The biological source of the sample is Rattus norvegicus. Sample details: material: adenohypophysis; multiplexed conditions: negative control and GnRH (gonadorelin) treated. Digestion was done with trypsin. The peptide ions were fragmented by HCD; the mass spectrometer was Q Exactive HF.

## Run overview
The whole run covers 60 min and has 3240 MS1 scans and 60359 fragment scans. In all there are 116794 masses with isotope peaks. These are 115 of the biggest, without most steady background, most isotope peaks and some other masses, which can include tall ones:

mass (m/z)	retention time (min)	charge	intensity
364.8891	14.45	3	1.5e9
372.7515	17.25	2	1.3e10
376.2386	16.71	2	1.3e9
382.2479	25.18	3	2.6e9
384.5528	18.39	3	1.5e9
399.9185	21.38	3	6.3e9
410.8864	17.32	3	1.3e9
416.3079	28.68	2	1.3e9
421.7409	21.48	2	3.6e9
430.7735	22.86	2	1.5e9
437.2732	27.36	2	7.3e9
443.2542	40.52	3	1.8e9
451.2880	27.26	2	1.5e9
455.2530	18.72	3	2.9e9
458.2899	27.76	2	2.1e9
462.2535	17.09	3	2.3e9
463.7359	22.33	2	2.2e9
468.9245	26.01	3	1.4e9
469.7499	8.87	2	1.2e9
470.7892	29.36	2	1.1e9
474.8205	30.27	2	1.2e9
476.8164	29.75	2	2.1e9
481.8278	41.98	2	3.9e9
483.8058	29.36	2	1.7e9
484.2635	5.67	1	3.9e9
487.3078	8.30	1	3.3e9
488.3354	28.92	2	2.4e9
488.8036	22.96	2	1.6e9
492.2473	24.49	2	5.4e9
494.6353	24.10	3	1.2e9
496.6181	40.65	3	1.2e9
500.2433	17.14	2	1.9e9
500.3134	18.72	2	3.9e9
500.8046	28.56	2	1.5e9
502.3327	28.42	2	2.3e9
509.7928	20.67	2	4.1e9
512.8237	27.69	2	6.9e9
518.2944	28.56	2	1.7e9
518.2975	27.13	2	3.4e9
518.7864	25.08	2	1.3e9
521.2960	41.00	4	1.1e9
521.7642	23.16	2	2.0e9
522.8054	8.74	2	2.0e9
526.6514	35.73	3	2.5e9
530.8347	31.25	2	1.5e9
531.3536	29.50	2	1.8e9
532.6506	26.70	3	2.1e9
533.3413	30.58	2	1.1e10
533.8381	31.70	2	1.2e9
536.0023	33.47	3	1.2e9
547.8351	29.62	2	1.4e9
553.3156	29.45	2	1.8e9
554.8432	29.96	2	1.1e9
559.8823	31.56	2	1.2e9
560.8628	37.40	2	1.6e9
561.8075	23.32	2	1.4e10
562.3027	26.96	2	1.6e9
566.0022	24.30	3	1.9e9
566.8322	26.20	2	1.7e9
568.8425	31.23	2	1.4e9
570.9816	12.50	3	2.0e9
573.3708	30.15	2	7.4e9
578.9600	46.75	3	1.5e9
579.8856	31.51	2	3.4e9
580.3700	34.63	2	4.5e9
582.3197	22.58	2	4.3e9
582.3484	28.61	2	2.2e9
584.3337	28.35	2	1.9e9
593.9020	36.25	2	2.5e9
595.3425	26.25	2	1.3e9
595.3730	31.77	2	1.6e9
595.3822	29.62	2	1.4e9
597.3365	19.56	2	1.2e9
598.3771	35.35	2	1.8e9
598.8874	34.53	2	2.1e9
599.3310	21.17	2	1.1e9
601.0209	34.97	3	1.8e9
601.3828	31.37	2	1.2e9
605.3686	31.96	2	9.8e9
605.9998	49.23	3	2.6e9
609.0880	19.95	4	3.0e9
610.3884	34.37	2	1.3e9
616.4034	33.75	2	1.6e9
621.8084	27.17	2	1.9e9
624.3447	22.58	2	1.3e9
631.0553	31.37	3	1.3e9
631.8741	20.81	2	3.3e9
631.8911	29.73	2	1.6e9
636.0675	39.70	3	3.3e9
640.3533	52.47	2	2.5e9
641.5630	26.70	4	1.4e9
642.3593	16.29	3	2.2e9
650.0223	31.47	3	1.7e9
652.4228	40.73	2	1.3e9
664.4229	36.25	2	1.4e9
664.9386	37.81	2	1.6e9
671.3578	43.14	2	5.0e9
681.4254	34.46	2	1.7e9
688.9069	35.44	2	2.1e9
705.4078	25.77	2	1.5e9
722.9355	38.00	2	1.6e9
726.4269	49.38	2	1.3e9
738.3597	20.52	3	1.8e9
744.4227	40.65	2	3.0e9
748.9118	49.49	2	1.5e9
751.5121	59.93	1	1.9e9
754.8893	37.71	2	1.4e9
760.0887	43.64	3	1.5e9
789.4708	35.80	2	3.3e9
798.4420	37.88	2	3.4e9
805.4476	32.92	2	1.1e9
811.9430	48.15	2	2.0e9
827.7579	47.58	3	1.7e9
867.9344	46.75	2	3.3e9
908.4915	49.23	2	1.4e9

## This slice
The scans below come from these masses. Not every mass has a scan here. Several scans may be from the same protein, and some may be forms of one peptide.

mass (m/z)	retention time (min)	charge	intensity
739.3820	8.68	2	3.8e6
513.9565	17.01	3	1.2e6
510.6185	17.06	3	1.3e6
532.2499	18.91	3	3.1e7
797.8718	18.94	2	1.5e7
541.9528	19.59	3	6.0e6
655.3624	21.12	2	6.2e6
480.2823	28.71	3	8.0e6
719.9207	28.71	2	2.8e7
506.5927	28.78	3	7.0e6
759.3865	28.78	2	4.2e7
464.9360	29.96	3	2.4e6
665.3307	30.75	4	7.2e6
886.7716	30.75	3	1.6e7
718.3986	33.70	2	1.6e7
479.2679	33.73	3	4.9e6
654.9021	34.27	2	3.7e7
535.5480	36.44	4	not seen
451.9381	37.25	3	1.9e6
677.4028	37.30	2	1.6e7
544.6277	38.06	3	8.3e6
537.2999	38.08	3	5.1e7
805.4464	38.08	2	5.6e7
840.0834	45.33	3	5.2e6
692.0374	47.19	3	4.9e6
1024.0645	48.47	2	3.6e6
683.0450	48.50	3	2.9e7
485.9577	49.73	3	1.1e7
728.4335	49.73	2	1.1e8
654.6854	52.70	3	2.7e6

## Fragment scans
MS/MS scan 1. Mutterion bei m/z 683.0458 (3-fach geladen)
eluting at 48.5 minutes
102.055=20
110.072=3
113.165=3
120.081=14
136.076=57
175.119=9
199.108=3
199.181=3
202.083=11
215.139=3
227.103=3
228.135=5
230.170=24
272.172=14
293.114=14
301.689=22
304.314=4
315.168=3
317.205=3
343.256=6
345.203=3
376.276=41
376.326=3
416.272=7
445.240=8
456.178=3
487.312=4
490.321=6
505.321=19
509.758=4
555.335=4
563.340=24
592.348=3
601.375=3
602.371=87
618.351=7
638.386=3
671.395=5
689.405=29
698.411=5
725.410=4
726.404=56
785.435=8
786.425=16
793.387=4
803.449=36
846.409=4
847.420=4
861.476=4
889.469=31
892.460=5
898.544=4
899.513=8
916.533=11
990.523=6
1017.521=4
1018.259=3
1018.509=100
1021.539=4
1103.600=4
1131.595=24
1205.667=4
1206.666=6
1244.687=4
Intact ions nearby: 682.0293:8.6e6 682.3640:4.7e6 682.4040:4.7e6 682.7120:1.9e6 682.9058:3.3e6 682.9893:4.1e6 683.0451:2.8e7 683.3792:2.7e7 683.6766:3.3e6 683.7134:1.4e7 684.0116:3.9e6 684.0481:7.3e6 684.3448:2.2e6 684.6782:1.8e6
Sequence: (tmt)-SVFYYEILNSPEK(tmt)
Confidence in the match: 0.99
Explained peaks: 376.276: y1, 505.321: y2, 602.371: y3, 301.689: y3^2+, 689.405: y4, 345.203: y4^2+, 803.449: y5, 916.533: y6, 317.205: b1, 416.272: b2, 563.340: b3, 726.404: b4, 889.469: b5, 1018.509: b6, 1131.595: b7, 1244.687: b8, 487.312: y2-H2O, 671.395: y4-H2O, 785.435: y5-H2O, 786.425: y5-NH3, 899.513: y6-NH3, 698.411: a4, 861.476: a5, 1103.600: a7, 199.108: int(PE-CO), 202.083: int(NS), 227.103: int(PE), 228.135: int(LN), 293.114: int(YE), 315.168: int(LNS), 456.178: int(YYE), 102.055: imm E, 120.081: imm F, 136.076: imm Y, 230.170: intact tag

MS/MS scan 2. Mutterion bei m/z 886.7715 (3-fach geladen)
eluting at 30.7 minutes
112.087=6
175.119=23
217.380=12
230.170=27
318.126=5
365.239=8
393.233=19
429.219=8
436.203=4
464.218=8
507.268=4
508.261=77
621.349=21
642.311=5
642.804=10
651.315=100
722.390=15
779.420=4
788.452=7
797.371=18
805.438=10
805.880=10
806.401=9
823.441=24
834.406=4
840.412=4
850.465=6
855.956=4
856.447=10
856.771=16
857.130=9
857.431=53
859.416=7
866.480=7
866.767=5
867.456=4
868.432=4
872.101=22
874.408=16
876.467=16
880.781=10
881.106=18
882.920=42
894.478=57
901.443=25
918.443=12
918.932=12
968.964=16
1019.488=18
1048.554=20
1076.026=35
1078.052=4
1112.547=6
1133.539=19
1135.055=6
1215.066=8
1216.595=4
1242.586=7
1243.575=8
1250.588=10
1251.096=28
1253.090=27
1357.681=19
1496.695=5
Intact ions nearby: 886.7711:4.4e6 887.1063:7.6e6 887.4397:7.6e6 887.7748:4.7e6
Sequence: (tmt)-YDITTAPGPPDQC(cam)RPPQVTC(cam)R
Confidence in the match: 0.99
Explained peaks: 175.119: y1, 436.203: y3, 857.431: y7, 429.219: y7^2+, 507.268: y8^2+, 651.315: y10^2+, 805.880: y13^2+, 882.920: y15^2+, 918.443: y16^2+, 968.964: y17^2+, 1019.488: y18^2+, 1076.026: y19^2+, 1133.539: y20^2+, 393.233: b1, 508.261: b2, 621.349: b3, 722.390: b4, 823.441: b5, 894.478: b6, 1048.554: b8, 1357.681: b11, 901.443: b14^2+, 1242.586: b20^2+, 318.126: y2-NH3, 840.412: y7-NH3, 642.311: y10-H2O^2+, 642.804: y10-NH3^2+, 797.371: y13-NH3^2+, 874.408: y15-NH3^2+, 805.438: b5-H2O, 876.467: b6-H2O, 365.239: a1, 866.480: a6, 881.106: parent-NH3^3+, 464.218: int(PGPPD), 112.087: imm R-NH3, 230.170: intact tag

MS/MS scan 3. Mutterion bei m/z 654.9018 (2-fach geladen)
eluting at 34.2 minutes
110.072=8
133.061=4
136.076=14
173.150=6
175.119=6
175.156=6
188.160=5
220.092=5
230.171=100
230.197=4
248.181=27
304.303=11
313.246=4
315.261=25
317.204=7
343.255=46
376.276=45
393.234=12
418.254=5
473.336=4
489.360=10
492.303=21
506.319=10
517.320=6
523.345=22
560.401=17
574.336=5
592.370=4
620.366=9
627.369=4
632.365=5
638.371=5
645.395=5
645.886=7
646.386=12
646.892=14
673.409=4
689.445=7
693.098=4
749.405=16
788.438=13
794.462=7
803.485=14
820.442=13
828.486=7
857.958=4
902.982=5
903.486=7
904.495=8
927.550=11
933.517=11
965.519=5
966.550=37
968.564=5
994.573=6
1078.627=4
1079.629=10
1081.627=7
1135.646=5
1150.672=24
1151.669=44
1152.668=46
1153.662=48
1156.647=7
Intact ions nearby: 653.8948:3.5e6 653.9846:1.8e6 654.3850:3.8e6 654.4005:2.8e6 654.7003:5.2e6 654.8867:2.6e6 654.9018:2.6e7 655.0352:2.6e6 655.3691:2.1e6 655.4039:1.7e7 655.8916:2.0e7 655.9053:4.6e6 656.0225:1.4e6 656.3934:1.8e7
Sequence: (tmt)-YVQEALK(tmt)
Confidence in the match: 0.99
Explained peaks: 376.276: y1, 489.360: y2, 560.401: y3, 689.445: y4, 393.234: b1, 492.303: b2, 620.366: b3, 749.405: b4, 820.442: b5, 933.517: b6, 592.370: a3, 646.386: parent-NH3^2+, 136.076: imm Y, 230.171: intact tag, 646.892: parent-NH3^2+ isotope

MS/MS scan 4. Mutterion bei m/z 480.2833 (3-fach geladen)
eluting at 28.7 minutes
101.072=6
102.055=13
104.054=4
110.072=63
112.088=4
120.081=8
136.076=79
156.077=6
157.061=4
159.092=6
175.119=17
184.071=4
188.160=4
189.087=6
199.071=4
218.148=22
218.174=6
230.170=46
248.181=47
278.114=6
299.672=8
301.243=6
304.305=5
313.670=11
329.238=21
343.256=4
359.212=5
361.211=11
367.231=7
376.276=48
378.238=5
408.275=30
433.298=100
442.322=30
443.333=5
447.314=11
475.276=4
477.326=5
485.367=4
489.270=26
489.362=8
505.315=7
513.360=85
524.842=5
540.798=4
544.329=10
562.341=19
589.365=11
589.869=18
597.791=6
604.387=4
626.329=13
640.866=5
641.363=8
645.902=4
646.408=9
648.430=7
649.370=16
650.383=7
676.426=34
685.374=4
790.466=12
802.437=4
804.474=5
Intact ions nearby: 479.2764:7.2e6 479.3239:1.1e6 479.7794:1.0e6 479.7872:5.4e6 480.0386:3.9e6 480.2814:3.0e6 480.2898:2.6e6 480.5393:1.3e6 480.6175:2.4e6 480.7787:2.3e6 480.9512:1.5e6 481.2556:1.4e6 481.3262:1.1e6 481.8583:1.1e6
Sequence: (tmt)-VIAYNSEGK(tmt)
Confidence in the match: 0.99
Explained peaks: 376.276: y1, 433.298: y2, 562.341: y3, 649.370: y4, 329.238: b1, 442.322: b2, 513.360: b3, 676.426: b4, 790.466: b5, 544.329: y3-H2O, 301.243: a1, 485.367: a3, 648.430: a4, 278.114: int(YN), 102.055: imm E, 136.076: imm Y, 230.170: intact tag

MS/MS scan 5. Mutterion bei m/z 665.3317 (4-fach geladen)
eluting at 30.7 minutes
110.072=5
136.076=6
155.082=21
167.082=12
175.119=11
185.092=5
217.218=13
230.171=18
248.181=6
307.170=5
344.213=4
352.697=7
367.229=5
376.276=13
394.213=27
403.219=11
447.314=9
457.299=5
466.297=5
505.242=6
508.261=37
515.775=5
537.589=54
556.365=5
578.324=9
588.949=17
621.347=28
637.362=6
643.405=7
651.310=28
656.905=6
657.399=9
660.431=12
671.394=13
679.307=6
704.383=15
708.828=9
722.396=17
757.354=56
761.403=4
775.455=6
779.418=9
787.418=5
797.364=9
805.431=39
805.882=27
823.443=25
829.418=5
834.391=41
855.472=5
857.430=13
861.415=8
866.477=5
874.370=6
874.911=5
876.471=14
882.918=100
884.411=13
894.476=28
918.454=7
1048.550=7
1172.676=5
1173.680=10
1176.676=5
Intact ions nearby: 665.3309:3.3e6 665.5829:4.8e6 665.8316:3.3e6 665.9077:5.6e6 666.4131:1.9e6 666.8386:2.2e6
Same neutral mass as scan 2, at another charge and at about the same time. Recurring here: that scan's b5, b6, b8, y1, y7, y10^2+, y13^2+ and y15^2+.
Sequence: (tmt)-YDITTAPGPPDQC(cam)RPPQVTC(cam)R
Confidence in the match: 0.99
Explained peaks: 175.119: y1, 857.430: y7, 651.310: y10^2+, 708.828: y11^2+, 757.354: y12^2+, 505.242: y12^3+, 805.882: y13^2+, 537.589: y13^3+, 834.391: y14^2+, 882.918: y15^2+, 588.949: y15^3+, 508.261: b2, 621.347: b3, 722.396: b4, 823.443: b5, 894.476: b6, 1048.550: b8, 797.364: y13-NH3^2+, 704.383: b4-H2O, 805.431: b5-H2O, 876.471: b6-H2O, 155.082: int(PG), 136.076: imm Y, 230.171: intact tag

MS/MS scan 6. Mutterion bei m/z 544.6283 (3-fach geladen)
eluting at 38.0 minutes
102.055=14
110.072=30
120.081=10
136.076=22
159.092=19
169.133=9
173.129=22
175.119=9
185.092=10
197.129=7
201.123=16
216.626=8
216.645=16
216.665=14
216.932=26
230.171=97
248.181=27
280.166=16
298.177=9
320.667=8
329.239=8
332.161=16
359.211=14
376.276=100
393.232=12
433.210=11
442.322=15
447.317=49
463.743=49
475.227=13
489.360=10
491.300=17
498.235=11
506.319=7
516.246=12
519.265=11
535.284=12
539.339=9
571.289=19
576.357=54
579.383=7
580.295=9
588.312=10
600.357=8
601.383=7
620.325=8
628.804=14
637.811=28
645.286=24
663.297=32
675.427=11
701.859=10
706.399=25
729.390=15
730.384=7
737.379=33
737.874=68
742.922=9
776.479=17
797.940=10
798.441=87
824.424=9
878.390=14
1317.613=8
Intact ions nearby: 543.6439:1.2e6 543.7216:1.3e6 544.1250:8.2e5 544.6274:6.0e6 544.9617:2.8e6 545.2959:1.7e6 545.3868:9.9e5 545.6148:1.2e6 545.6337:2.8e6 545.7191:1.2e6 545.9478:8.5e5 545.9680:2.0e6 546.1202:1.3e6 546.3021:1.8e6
Sequence: (tmt)-YLAEVAAGDDK(tmt) + a sodium ion in place of a proton (+21.982 Da) (site open)
Confidence in the match: 0.90
Explained peaks: 376.276: y1, 491.300: y2, 463.743: y7^2+, 620.325: y10^2+, 393.232: b1, 506.319: b2, 706.399: b4, 102.055: imm E, 136.076: imm Y, 230.171: intact tag

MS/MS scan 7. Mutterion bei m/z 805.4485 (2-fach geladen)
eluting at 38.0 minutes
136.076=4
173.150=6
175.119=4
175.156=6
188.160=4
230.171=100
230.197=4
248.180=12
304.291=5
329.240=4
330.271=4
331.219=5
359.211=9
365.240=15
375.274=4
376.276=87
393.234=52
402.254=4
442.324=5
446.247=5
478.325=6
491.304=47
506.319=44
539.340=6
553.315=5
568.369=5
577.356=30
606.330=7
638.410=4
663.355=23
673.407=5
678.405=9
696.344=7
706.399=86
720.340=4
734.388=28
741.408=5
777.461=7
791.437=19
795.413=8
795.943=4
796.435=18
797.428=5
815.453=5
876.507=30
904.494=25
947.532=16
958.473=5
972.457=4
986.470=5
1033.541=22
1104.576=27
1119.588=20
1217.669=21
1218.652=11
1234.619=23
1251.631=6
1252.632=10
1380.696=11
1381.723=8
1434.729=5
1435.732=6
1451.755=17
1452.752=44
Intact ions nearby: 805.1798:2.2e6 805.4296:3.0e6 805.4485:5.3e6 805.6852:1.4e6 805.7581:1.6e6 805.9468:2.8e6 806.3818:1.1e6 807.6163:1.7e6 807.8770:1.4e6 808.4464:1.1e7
Against scan 6, this peptide measures about 21.98 Da lighter. Shared peaks include scan 6's b1, b2, b4, y1 and y2.
Sequence: (tmt)-YLAEVAAGDDK(tmt)
Confidence in the match: 0.99
Explained peaks: 376.276: y1, 491.304: y2, 606.330: y3, 663.355: y4, 734.388: y5, 904.494: y7, 1033.541: y8, 1104.576: y9, 1217.669: y10, 393.234: b1, 506.319: b2, 577.356: b3, 706.399: b4, 876.507: b6, 1119.588: b9, 1234.619: b10, 365.240: a1, 478.325: a2, 678.405: a4, 796.435: parent-H2O^2+, 136.076: imm Y, 230.171: intact tag

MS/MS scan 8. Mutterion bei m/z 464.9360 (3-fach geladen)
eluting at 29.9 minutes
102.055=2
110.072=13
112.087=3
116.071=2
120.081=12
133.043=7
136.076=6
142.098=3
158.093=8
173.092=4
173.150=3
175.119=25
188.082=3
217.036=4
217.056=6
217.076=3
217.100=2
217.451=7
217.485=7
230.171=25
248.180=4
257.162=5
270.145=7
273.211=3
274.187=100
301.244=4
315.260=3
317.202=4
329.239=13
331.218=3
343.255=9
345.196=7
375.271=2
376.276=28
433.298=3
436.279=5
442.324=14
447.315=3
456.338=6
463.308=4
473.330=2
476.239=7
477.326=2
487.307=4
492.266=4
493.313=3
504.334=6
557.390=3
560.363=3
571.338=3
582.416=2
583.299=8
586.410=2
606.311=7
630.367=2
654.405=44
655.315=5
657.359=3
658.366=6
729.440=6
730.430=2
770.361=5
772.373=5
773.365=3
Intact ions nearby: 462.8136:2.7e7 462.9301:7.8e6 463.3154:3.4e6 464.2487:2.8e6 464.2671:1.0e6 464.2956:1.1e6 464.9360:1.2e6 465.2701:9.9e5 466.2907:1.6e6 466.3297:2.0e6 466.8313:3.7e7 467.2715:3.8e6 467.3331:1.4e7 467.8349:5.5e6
Sequence: (tmt)-LLTGDC(cam)QK(tmt)
Confidence in the match: 0.85
Explained peaks: 376.276: y1, 504.334: y2, 343.255: b1, 456.338: b2, 557.390: b3, 729.440: b5, 487.307: y2-NH3, 315.260: a1, 133.043: imm C(cam), 230.171: intact tag

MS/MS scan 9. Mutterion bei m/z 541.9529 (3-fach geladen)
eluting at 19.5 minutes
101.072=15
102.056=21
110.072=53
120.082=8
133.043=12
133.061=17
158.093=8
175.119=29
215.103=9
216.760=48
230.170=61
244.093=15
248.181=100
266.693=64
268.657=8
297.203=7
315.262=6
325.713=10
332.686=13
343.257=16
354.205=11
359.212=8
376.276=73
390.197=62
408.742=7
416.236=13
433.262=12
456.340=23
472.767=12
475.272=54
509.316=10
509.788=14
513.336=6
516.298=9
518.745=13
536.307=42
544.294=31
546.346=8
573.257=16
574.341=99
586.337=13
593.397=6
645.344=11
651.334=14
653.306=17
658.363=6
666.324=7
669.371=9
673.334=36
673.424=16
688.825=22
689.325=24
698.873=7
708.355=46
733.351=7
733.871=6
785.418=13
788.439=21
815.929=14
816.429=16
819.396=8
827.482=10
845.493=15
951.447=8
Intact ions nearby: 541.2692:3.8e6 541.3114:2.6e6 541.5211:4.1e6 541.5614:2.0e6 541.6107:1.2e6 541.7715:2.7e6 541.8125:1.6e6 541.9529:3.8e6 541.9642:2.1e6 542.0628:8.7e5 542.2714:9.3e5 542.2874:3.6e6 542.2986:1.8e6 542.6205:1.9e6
Sequence: (tmt)-SSAVVDQGDC(cam)K(tmt)
Confidence in the match: 0.99
Explained peaks: 376.276: y1, 536.307: y2, 268.657: y2^2+, 651.334: y3, 708.355: y4, 951.447: y6, 475.272: b3, 574.341: b4, 788.439: b6, 819.396: y5-NH3, 546.346: a4, 101.072: imm Q, 133.043: imm C(cam), 230.170: intact tag

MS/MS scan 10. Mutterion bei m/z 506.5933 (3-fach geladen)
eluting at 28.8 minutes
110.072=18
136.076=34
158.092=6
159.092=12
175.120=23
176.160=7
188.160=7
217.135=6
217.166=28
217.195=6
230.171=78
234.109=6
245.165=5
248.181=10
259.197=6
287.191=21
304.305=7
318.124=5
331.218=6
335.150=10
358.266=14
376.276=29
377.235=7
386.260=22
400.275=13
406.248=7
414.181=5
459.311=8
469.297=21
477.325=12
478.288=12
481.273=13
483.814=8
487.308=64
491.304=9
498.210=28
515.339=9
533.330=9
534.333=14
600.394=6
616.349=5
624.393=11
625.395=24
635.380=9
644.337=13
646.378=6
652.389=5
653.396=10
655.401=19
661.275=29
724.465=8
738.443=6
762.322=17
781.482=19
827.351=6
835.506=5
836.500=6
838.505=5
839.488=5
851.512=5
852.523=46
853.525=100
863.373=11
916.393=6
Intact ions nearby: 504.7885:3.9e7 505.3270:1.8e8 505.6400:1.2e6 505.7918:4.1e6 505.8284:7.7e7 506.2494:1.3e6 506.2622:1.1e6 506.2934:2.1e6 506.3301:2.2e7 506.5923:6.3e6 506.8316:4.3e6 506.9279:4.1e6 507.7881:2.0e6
Sequence: (tmt)-GLSPATTYYC(cam)R
Confidence in the match: 0.99
Explained peaks: 175.120: y1, 335.150: y2, 498.210: y3, 661.275: y4, 762.322: y5, 863.373: y6, 287.191: b1, 400.275: b2, 487.308: b3, 655.401: b5, 158.092: y1-NH3, 318.124: y2-NH3, 916.393: y7-H2O, 469.297: b3-H2O, 738.443: b6-H2O, 839.488: b7-H2O, 259.197: a1, 459.311: a3, 136.076: imm Y, 230.171: intact tag

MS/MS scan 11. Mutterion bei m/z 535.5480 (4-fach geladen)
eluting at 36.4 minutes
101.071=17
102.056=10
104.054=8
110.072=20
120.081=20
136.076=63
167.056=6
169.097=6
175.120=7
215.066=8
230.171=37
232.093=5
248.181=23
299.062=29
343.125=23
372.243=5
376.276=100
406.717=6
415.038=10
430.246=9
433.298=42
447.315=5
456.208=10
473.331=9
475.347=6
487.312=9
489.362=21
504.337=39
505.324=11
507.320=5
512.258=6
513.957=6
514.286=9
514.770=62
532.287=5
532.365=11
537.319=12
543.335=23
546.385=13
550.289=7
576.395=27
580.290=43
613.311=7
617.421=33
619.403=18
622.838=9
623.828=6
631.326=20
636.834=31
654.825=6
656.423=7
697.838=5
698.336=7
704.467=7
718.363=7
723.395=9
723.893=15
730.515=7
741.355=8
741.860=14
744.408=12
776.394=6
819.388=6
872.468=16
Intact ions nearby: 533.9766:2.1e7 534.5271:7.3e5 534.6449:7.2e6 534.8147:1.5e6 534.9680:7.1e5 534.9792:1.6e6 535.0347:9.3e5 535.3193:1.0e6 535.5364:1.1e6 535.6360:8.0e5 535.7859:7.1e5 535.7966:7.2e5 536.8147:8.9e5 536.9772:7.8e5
Sequence: (tmt)-RNVEGQDMLYQSLK(tmt)
Confidence in the match: 0.99
Explained peaks: 376.276: y1, 489.362: y2, 576.395: y3, 514.770: b7^2+, 580.290: b8^2+, 636.834: b9^2+, 718.363: b10^2+, 101.071: imm Q, 102.056: imm E, 104.054: imm M, 136.076: imm Y, 230.171: intact tag
Another precursor seems to contribute: (tmt)-NGETLQISVGK(tmt)/3 at m/z 535.32, with 433.298: y2, 532.365: y3, 631.326: b4, 744.408: b5, 872.468: b6

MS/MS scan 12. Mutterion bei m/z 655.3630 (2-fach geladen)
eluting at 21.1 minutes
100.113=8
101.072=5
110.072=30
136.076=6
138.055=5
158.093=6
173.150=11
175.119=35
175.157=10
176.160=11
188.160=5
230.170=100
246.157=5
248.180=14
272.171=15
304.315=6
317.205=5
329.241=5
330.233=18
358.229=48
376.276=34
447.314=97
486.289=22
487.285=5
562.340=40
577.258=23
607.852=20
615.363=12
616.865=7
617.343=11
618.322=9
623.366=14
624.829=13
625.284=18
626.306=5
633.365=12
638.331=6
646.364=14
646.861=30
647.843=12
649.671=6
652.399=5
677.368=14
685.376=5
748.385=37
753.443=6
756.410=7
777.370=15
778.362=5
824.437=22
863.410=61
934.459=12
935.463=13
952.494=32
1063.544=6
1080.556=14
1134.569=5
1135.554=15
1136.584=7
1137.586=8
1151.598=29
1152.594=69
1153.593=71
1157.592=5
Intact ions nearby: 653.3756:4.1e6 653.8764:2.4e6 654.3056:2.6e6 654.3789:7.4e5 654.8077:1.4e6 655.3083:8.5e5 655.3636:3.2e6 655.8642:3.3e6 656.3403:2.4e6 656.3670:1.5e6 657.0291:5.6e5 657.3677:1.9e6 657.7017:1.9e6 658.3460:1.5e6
Sequence: (tmt)-QQFDDAK(tmt)
Confidence in the match: 0.99
Explained peaks: 376.276: y1, 447.314: y2, 562.340: y3, 677.368: y4, 824.437: y5, 952.494: y6, 358.229: b1, 486.289: b2, 748.385: b4, 863.410: b5, 935.463: y6-NH3, 330.233: a1, 101.072: imm Q, 230.170: intact tag

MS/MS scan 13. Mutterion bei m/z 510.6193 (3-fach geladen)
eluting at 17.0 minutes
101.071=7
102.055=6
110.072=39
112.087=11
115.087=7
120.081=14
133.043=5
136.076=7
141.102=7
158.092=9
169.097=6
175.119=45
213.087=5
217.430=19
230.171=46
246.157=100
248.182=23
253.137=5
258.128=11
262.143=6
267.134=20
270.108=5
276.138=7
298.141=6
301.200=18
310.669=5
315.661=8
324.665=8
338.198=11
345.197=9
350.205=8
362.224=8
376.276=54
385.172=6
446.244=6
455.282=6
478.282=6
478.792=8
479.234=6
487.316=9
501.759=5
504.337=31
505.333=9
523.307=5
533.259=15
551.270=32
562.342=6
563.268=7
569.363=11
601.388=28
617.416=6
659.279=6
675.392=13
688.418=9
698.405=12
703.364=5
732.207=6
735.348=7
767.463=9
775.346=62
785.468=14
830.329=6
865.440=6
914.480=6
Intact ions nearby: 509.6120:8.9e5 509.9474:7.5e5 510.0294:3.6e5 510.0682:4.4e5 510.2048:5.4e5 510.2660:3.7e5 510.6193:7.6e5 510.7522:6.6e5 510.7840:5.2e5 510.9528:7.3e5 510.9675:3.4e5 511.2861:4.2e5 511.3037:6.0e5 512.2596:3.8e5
Sequence: (tmt)-M(ox)SSPPPSPQK(tmt)
Confidence in the match: 0.99
Explained peaks: 376.276: y1, 504.337: y2, 601.388: y3, 301.200: y3^2+, 688.418: y4, 785.468: y5, 551.270: b3, 487.316: y2-NH3, 767.463: y5-H2O, 533.259: b3-H2O, 101.071: imm Q, 230.171: intact tag

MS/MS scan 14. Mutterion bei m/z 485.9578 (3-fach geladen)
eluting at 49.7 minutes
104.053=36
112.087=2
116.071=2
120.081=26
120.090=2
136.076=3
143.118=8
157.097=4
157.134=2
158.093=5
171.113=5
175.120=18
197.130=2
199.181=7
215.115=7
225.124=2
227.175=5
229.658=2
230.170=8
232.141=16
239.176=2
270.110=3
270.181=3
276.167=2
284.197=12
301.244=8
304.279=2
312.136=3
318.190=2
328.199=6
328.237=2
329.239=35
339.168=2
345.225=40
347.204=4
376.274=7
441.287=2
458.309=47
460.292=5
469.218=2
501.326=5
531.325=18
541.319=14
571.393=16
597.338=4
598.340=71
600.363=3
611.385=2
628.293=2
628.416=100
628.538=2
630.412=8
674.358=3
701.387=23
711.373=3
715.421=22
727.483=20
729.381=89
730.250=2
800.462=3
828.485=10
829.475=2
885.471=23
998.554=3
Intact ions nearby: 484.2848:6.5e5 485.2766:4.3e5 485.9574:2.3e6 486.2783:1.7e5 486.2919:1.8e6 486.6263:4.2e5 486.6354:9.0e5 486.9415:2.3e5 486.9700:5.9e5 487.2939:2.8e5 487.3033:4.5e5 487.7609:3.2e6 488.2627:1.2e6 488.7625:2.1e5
Sequence: (tmt)-VPDGMVGLIIGR
Confidence in the match: 0.99
Explained peaks: 175.120: y1, 232.141: y2, 345.225: y3, 458.309: y4, 229.658: y4^2+, 571.393: y5, 628.416: y6, 727.483: y7, 329.239: b1, 541.319: b3, 598.340: b4, 729.381: b5, 885.471: b7, 998.554: b8, 158.093: y1-NH3, 215.115: y2-NH3, 328.199: y3-NH3, 441.287: y4-NH3, 611.385: y6-NH3, 711.373: b5-H2O, 301.244: a1, 701.387: a5, 143.118: int(GL-CO), 157.097: int(VG), 171.113: int(GL), 199.181: int(LI-CO), 227.175: int(LI), 270.110: int(PDG), 270.181: int(VGL), 284.197: int(GLI), 104.053: imm M, 112.087: imm R-NH3, 230.170: intact tag
Another precursor seems to contribute: (tmt)-TLGVDLVALATR/3 at m/z 486.64, with 276.167: y2, 347.204: y3, 460.292: y4, 501.326: b3, 531.325: y5, 715.421: b5

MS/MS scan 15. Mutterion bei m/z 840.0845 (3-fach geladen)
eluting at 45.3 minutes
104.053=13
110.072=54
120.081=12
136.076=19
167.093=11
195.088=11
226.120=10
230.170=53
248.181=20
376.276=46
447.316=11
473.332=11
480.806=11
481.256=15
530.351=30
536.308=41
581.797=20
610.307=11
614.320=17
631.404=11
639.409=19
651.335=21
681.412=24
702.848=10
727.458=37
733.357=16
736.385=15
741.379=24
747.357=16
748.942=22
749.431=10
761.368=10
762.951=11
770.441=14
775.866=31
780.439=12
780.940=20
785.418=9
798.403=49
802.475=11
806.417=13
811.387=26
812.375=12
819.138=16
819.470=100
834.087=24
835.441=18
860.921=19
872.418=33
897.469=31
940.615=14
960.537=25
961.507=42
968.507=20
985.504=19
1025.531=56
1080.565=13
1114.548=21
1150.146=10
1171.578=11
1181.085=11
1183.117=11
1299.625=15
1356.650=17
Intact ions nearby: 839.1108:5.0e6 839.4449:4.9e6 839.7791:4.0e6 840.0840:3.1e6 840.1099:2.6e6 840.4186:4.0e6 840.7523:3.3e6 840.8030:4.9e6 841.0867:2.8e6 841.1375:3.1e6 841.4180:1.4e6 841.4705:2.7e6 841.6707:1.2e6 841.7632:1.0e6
Sequence: (tmt)-SYFNMIEGQGHGAVFDC(cam)K(tmt)
Confidence in the match: 0.99
Explained peaks: 376.276: y1, 536.308: y2, 651.335: y3, 798.403: y4, 897.469: y5, 968.507: y6, 1025.531: y7, 581.797: y8^2+, 610.307: y9^2+, 702.848: y11^2+, 741.379: b4, 872.418: b5, 985.504: b6, 1114.548: b7, 1171.578: b8, 1299.625: b9, 1356.650: b10, 747.357: b11^2+, 775.866: b12^2+, 811.387: b13^2+, 860.921: b14^2+, 167.093: int(GH-CO), 195.088: int(GH), 104.053: imm M, 110.072: imm H, 120.081: imm F, 136.076: imm Y, 230.170: intact tag

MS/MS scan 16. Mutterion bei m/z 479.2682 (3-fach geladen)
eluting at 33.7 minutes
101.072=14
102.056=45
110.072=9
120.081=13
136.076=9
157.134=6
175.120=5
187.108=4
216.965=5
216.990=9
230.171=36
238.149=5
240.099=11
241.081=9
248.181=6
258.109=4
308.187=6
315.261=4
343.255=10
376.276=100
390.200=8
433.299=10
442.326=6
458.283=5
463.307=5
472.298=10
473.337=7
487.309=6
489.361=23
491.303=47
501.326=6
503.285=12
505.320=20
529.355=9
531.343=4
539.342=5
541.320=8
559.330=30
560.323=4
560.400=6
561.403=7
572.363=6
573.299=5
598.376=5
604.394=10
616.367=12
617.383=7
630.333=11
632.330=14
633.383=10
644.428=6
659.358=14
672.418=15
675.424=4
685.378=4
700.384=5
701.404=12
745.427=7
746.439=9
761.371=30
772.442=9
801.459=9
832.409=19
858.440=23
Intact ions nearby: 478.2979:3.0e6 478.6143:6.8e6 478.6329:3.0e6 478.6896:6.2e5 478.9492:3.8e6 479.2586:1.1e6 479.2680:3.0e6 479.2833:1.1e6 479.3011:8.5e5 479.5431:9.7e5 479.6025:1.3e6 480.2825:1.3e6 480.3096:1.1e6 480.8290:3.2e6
Sequence: (tmt)-C(cam)IEEAIDK(tmt)
Confidence in the match: 0.99
Explained peaks: 376.276: y1, 491.303: y2, 675.424: y4, 390.200: b1, 503.285: b2, 632.330: b3, 761.371: b4, 832.409: b5, 102.056: imm E, 230.171: intact tag

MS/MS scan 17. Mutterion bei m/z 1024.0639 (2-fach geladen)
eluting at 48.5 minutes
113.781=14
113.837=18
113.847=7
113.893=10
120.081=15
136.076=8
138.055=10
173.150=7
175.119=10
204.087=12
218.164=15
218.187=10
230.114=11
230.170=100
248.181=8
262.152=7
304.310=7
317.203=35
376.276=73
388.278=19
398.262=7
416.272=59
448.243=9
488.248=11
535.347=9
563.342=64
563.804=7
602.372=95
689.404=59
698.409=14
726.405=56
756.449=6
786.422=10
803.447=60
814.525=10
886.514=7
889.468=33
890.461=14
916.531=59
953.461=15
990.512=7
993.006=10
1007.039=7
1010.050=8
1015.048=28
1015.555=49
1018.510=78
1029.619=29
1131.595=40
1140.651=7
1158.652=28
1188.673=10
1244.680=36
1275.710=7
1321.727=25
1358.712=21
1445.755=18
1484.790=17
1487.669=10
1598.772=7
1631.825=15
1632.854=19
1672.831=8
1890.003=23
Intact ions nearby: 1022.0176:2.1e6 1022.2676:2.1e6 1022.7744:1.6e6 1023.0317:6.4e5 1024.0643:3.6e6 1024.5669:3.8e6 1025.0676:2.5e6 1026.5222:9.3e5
Same neutral mass as scan 1, in a different charge state and at about the same time. The peaks in common include that scan's b6, b7, b8, y1, y3, y4, y5 and y6.
Sequence: (tmt)-SVFYYEILNSPEK(tmt)
Confidence in the match: 0.99
Explained peaks: 376.276: y1, 602.372: y3, 689.404: y4, 803.447: y5, 916.531: y6, 1029.619: y7, 1158.652: y8, 1321.727: y9, 1484.790: y10, 317.203: b1, 416.272: b2, 563.342: b3, 726.405: b4, 889.468: b5, 1018.510: b6, 1131.595: b7, 1244.680: b8, 1358.712: b9, 1445.755: b10, 786.422: y5-NH3, 1140.651: y8-H2O, 398.262: b2-H2O, 388.278: a2, 535.347: a3, 698.409: a4, 990.512: a6, 1015.555: parent-NH3^2+, 120.081: imm F, 136.076: imm Y, 230.170: intact tag

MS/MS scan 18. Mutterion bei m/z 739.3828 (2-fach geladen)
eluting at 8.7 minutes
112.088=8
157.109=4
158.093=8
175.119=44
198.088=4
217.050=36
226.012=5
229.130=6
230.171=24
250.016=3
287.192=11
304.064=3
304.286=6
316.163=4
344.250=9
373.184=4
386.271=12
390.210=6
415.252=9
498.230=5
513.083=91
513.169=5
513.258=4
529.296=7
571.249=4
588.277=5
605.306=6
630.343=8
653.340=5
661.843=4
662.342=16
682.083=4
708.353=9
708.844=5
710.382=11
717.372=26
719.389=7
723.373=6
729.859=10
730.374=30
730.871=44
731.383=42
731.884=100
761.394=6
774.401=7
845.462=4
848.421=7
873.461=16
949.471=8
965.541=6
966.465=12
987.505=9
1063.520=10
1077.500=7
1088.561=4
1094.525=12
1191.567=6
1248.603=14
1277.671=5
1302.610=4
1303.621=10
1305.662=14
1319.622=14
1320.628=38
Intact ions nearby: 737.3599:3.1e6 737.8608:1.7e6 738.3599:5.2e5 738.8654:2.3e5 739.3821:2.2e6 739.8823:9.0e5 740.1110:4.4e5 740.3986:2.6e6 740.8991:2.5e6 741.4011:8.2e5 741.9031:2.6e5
Sequence: (tmt)-GQNTSGVNTGSAR
Confidence in the match: 0.99
Explained peaks: 175.119: y1, 390.210: y4, 605.306: y6, 761.394: y8, 848.421: y9, 949.471: y10, 1063.520: y11, 1191.567: y12, 287.192: b1, 415.252: b2, 529.296: b3, 630.343: b4, 717.372: b5, 774.401: b6, 873.461: b7, 987.505: b8, 1088.561: b9, 1303.621: b12, 157.109: y1-H2O, 158.093: y1-NH3, 229.130: y2-NH3, 316.163: y3-NH3, 373.184: y4-NH3, 588.277: y6-NH3, 730.374: parent-H2O^2+, 730.871: parent-NH3^2+, 112.088: imm R-NH3, 230.171: intact tag

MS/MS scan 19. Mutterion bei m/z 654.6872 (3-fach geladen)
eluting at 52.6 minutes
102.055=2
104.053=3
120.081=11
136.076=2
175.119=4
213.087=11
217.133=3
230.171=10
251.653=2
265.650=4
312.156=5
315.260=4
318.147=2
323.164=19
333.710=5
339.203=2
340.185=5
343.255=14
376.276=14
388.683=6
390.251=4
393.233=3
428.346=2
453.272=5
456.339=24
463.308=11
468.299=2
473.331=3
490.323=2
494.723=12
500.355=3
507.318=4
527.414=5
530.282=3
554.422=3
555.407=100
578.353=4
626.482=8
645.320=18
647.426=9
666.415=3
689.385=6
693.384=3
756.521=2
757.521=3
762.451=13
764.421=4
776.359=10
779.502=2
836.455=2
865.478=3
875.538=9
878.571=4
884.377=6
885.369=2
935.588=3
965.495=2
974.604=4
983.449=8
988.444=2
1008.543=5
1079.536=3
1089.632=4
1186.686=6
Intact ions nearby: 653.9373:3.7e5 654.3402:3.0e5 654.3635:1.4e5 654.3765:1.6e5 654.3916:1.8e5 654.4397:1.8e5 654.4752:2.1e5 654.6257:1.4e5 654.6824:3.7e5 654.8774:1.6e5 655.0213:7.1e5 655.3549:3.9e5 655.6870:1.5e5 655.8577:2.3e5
Sequence: (tmt)-YHDMPDVIDFLVLR
Confidence in the match: 0.99
Explained peaks: 175.119: y1, 500.355: y4, 647.426: y5, 762.451: y6, 875.538: y7, 974.604: y8, 1089.632: y9, 1186.686: y10, 393.233: b1, 265.650: b2^2+, 645.320: b3, 323.164: b3^2+, 776.359: b4, 388.683: b4^2+, 988.444: b6, 494.723: b6^2+, 312.156: int(PDV), 104.053: imm M, 120.081: imm F, 136.076: imm Y, 230.171: intact tag

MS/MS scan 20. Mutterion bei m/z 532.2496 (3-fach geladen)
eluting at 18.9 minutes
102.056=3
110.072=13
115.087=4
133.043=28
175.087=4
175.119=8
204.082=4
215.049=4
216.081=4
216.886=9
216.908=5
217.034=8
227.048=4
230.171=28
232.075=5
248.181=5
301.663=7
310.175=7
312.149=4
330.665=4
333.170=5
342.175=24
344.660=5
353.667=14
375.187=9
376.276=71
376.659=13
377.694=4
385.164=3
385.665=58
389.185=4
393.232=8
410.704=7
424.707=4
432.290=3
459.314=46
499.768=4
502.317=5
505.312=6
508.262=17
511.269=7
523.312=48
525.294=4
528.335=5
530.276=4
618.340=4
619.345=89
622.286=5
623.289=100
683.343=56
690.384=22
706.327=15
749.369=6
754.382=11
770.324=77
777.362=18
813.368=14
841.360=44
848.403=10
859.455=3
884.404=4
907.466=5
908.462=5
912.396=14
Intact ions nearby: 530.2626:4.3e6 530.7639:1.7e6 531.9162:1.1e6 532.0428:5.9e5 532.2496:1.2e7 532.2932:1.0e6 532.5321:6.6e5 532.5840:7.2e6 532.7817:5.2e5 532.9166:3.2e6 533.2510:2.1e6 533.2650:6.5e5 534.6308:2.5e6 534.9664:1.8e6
Sequence: (tmt)-YDDM(ox)AAC(cam)M(ox)K(tmt)
Confidence in the match: 0.99
Explained peaks: 376.276: y1, 523.312: y2, 683.343: y3, 342.175: y3^2+, 754.382: y4, 377.694: y4^2+, 393.232: b1, 508.262: b2, 623.289: b3, 770.324: b4, 841.360: b5, 912.396: b6, 459.314: y2-CH4SO, 619.345: y3-CH4SO, 310.175: y3-CH4SO^2+, 690.384: y4-CH4SO, 706.327: b4-CH4SO, 777.362: b5-CH4SO, 848.403: b6-CH4SO, 813.368: a5, 884.404: a6, 204.082: int(AC(cam)-CO), 232.075: int(AC(cam)), 133.043: imm C(cam), 230.171: intact tag

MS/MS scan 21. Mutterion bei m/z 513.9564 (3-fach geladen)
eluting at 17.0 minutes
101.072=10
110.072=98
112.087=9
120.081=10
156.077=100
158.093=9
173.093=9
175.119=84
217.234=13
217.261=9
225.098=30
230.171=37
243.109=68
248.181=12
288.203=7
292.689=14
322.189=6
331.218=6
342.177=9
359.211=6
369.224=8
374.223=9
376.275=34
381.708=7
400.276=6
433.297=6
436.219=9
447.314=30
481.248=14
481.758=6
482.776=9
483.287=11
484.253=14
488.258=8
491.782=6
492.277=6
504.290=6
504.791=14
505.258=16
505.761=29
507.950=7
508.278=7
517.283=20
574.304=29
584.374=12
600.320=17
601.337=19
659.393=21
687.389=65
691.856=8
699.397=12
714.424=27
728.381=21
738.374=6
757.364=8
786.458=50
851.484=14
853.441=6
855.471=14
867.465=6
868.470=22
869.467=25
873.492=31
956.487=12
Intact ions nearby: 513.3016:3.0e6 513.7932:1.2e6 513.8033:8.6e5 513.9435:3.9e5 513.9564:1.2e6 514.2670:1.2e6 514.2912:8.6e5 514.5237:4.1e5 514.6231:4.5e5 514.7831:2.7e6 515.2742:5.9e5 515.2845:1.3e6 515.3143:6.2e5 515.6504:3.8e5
Sequence: (tmt)-GSPQ(deam)QIDHAK(tmt)
Confidence in the match: 0.95
Explained peaks: 376.275: y1, 447.314: y2, 584.374: y3, 292.689: y3^2+, 699.397: y4, 374.223: b2, 600.320: b4, 728.381: b5, 956.487: b7, 507.950: parent-H2O^3+, 508.278: parent-NH3^3+, 101.072: imm Q, 110.072: imm H, 230.171: intact tag

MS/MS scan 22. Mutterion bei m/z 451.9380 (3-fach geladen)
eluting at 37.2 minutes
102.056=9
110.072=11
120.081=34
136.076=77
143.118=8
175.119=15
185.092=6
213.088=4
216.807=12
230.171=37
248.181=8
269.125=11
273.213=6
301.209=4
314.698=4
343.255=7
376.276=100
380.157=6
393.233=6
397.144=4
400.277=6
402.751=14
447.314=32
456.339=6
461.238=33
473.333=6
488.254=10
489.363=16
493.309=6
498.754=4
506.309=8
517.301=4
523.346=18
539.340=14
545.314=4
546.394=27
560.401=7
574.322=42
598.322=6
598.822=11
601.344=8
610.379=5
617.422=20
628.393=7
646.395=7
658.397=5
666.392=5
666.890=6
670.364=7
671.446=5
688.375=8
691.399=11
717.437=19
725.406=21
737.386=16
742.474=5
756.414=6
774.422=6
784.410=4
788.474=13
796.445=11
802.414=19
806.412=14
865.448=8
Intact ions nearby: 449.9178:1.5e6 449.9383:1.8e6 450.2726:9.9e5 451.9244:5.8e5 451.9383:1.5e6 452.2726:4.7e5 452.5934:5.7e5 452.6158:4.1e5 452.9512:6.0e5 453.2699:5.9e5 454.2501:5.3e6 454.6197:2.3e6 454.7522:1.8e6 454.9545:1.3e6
Sequence: (tmt)-AC(cam)LYAGIK(tmt)
Confidence in the match: 0.99
Explained peaks: 376.276: y1, 489.363: y2, 617.422: y4, 301.209: b1, 461.238: b2, 574.322: b3, 737.386: b4, 865.448: b6, 273.213: a1, 136.076: imm Y, 230.171: intact tag

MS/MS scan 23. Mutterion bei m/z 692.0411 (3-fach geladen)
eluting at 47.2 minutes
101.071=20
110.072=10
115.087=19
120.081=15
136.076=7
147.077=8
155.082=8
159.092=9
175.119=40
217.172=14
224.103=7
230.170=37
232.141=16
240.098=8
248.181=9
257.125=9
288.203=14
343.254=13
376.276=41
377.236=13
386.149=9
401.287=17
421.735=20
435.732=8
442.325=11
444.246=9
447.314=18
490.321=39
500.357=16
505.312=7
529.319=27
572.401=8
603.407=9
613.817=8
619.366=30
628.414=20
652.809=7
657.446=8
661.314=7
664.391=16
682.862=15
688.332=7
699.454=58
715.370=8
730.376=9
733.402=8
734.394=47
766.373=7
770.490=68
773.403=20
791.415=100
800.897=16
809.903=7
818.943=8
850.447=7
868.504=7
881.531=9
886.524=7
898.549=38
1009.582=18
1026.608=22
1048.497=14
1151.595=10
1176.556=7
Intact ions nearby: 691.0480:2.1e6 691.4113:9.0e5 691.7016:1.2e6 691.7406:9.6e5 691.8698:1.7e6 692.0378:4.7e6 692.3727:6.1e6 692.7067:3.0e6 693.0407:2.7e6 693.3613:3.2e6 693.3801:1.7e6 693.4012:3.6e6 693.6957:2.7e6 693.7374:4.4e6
Sequence: (tmt)-FLEDGPC(cam)QQAAQVLIR
Confidence in the match: 0.99
Explained peaks: 175.119: y1, 288.203: y2, 401.287: y3, 500.357: y4, 628.414: y5, 699.454: y6, 770.490: y7, 898.549: y8, 1026.608: y9, 377.236: b1, 490.321: b2, 619.366: b3, 734.394: b4, 791.415: b5, 1048.497: b7, 1176.556: b8, 1009.582: y9-NH3, 773.403: b5-H2O, 155.082: int(GP), 257.125: int(QQ), 386.149: int(PC(cam)Q), 101.071: imm Q, 120.081: imm F, 230.170: intact tag

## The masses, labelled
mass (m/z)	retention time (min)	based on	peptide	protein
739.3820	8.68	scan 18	(tmt)-GQNTSGVNTGSAR	Fndc3a
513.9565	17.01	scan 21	(tmt)-GSPQ(deam)QIDHAK(tmt)	Khsrp
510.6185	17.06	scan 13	(tmt)-M(ox)SSPPPSPQK(tmt)	Fndc3a
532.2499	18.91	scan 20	(tmt)-YDDM(ox)AAC(cam)M(ox)K(tmt)	Ywhaz
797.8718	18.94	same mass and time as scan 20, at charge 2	(tmt)-YDDM(ox)AAC(cam)M(ox)K(tmt)	Ywhaz
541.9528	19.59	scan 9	(tmt)-SSAVVDQGDC(cam)K(tmt)	Phip
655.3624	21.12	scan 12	(tmt)-QQFDDAK(tmt)	Phip
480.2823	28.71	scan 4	(tmt)-VIAYNSEGK(tmt)	Fndc3a
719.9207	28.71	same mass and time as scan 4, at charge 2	(tmt)-VIAYNSEGK(tmt)	Fndc3a
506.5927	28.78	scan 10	(tmt)-GLSPATTYYC(cam)R	Fndc3a
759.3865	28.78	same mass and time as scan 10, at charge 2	(tmt)-GLSPATTYYC(cam)R	Fndc3a
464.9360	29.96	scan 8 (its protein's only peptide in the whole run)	(tmt)-LLTGDC(cam)QK(tmt)	Grwd1 (rests on one peptide)
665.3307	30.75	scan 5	(tmt)-YDITTAPGPPDQC(cam)RPPQVTC(cam)R	Fndc3a
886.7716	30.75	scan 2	(tmt)-YDITTAPGPPDQC(cam)RPPQVTC(cam)R	Fndc3a
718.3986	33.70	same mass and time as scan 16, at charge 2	(tmt)-C(cam)IEEAIDK(tmt)	Glul
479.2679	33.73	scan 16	(tmt)-C(cam)IEEAIDK(tmt)	Glul
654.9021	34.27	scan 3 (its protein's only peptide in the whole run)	(tmt)-YVQEALK(tmt)	Klb (rests on one peptide)
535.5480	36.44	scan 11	(tmt)-RNVEGQDMLYQSLK(tmt)	Ap2b1
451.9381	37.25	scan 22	(tmt)-AC(cam)LYAGIK(tmt)	Glul
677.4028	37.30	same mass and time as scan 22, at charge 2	(tmt)-AC(cam)LYAGIK(tmt)	Glul
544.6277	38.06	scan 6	(tmt)-YLAEVAAGDDK(tmt) and a sodium ion in place of a proton (+21.982 Da), position not fixed by the fragments	Ywhaz
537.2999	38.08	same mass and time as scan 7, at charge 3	(tmt)-YLAEVAAGDDK(tmt)	Ywhaz
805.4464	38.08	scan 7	(tmt)-YLAEVAAGDDK(tmt)	Ywhaz
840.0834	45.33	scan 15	(tmt)-SYFNMIEGQGHGAVFDC(cam)K(tmt)	Phip
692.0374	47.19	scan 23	(tmt)-FLEDGPC(cam)QQAAQVLIR	Phip
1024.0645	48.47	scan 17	(tmt)-SVFYYEILNSPEK(tmt)	Ywhaz (or a close relative)
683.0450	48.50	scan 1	(tmt)-SVFYYEILNSPEK(tmt)	Ywhaz (or a close relative)
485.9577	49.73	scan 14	(tmt)-VPDGMVGLIIGR	Khsrp
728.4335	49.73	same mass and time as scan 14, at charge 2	(tmt)-VPDGMVGLIIGR	Khsrp
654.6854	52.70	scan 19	(tmt)-YHDMPDVIDFLVLR	Phip

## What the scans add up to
- Scans 1, 6, 7, 17 and 20: 3 peptides of 14-3-3 protein zeta/delta (Ywhaz, P63102). These scans cover residues 19-27, 128-138 and 175-187 of its 245 residues. 1 of the peptides could also come from a close relative.
- Scans 2, 4, 5, 10, 13 and 18: 5 peptides of Fibronectin type III domain containing 3a (Fndc3a, A0A8I6AXU9). These scans cover residues 221-230, 244-256, 560-568, 770-790 and 838-848 of its 1218 residues.
- Scans 9, 12, 15, 19 and 23: 5 peptides of Pleckstrin homology domain interacting protein (Phip, F1M3B3). These scans cover residues 22-37, 504-521, 1042-1062 and 1611-1621 of its 1830 residues.
- Scans 14 and 21: 2 peptides of Far upstream element-binding protein 2 (Khsrp, Q99PF5). These scans cover residues 152-163 and 480-489 of its 721 residues.
- Scans 16 and 22: 2 peptides of Glutamine synthetase (Glul, P09606). These scans cover residues 182-189 and 269-276 of its 373 residues.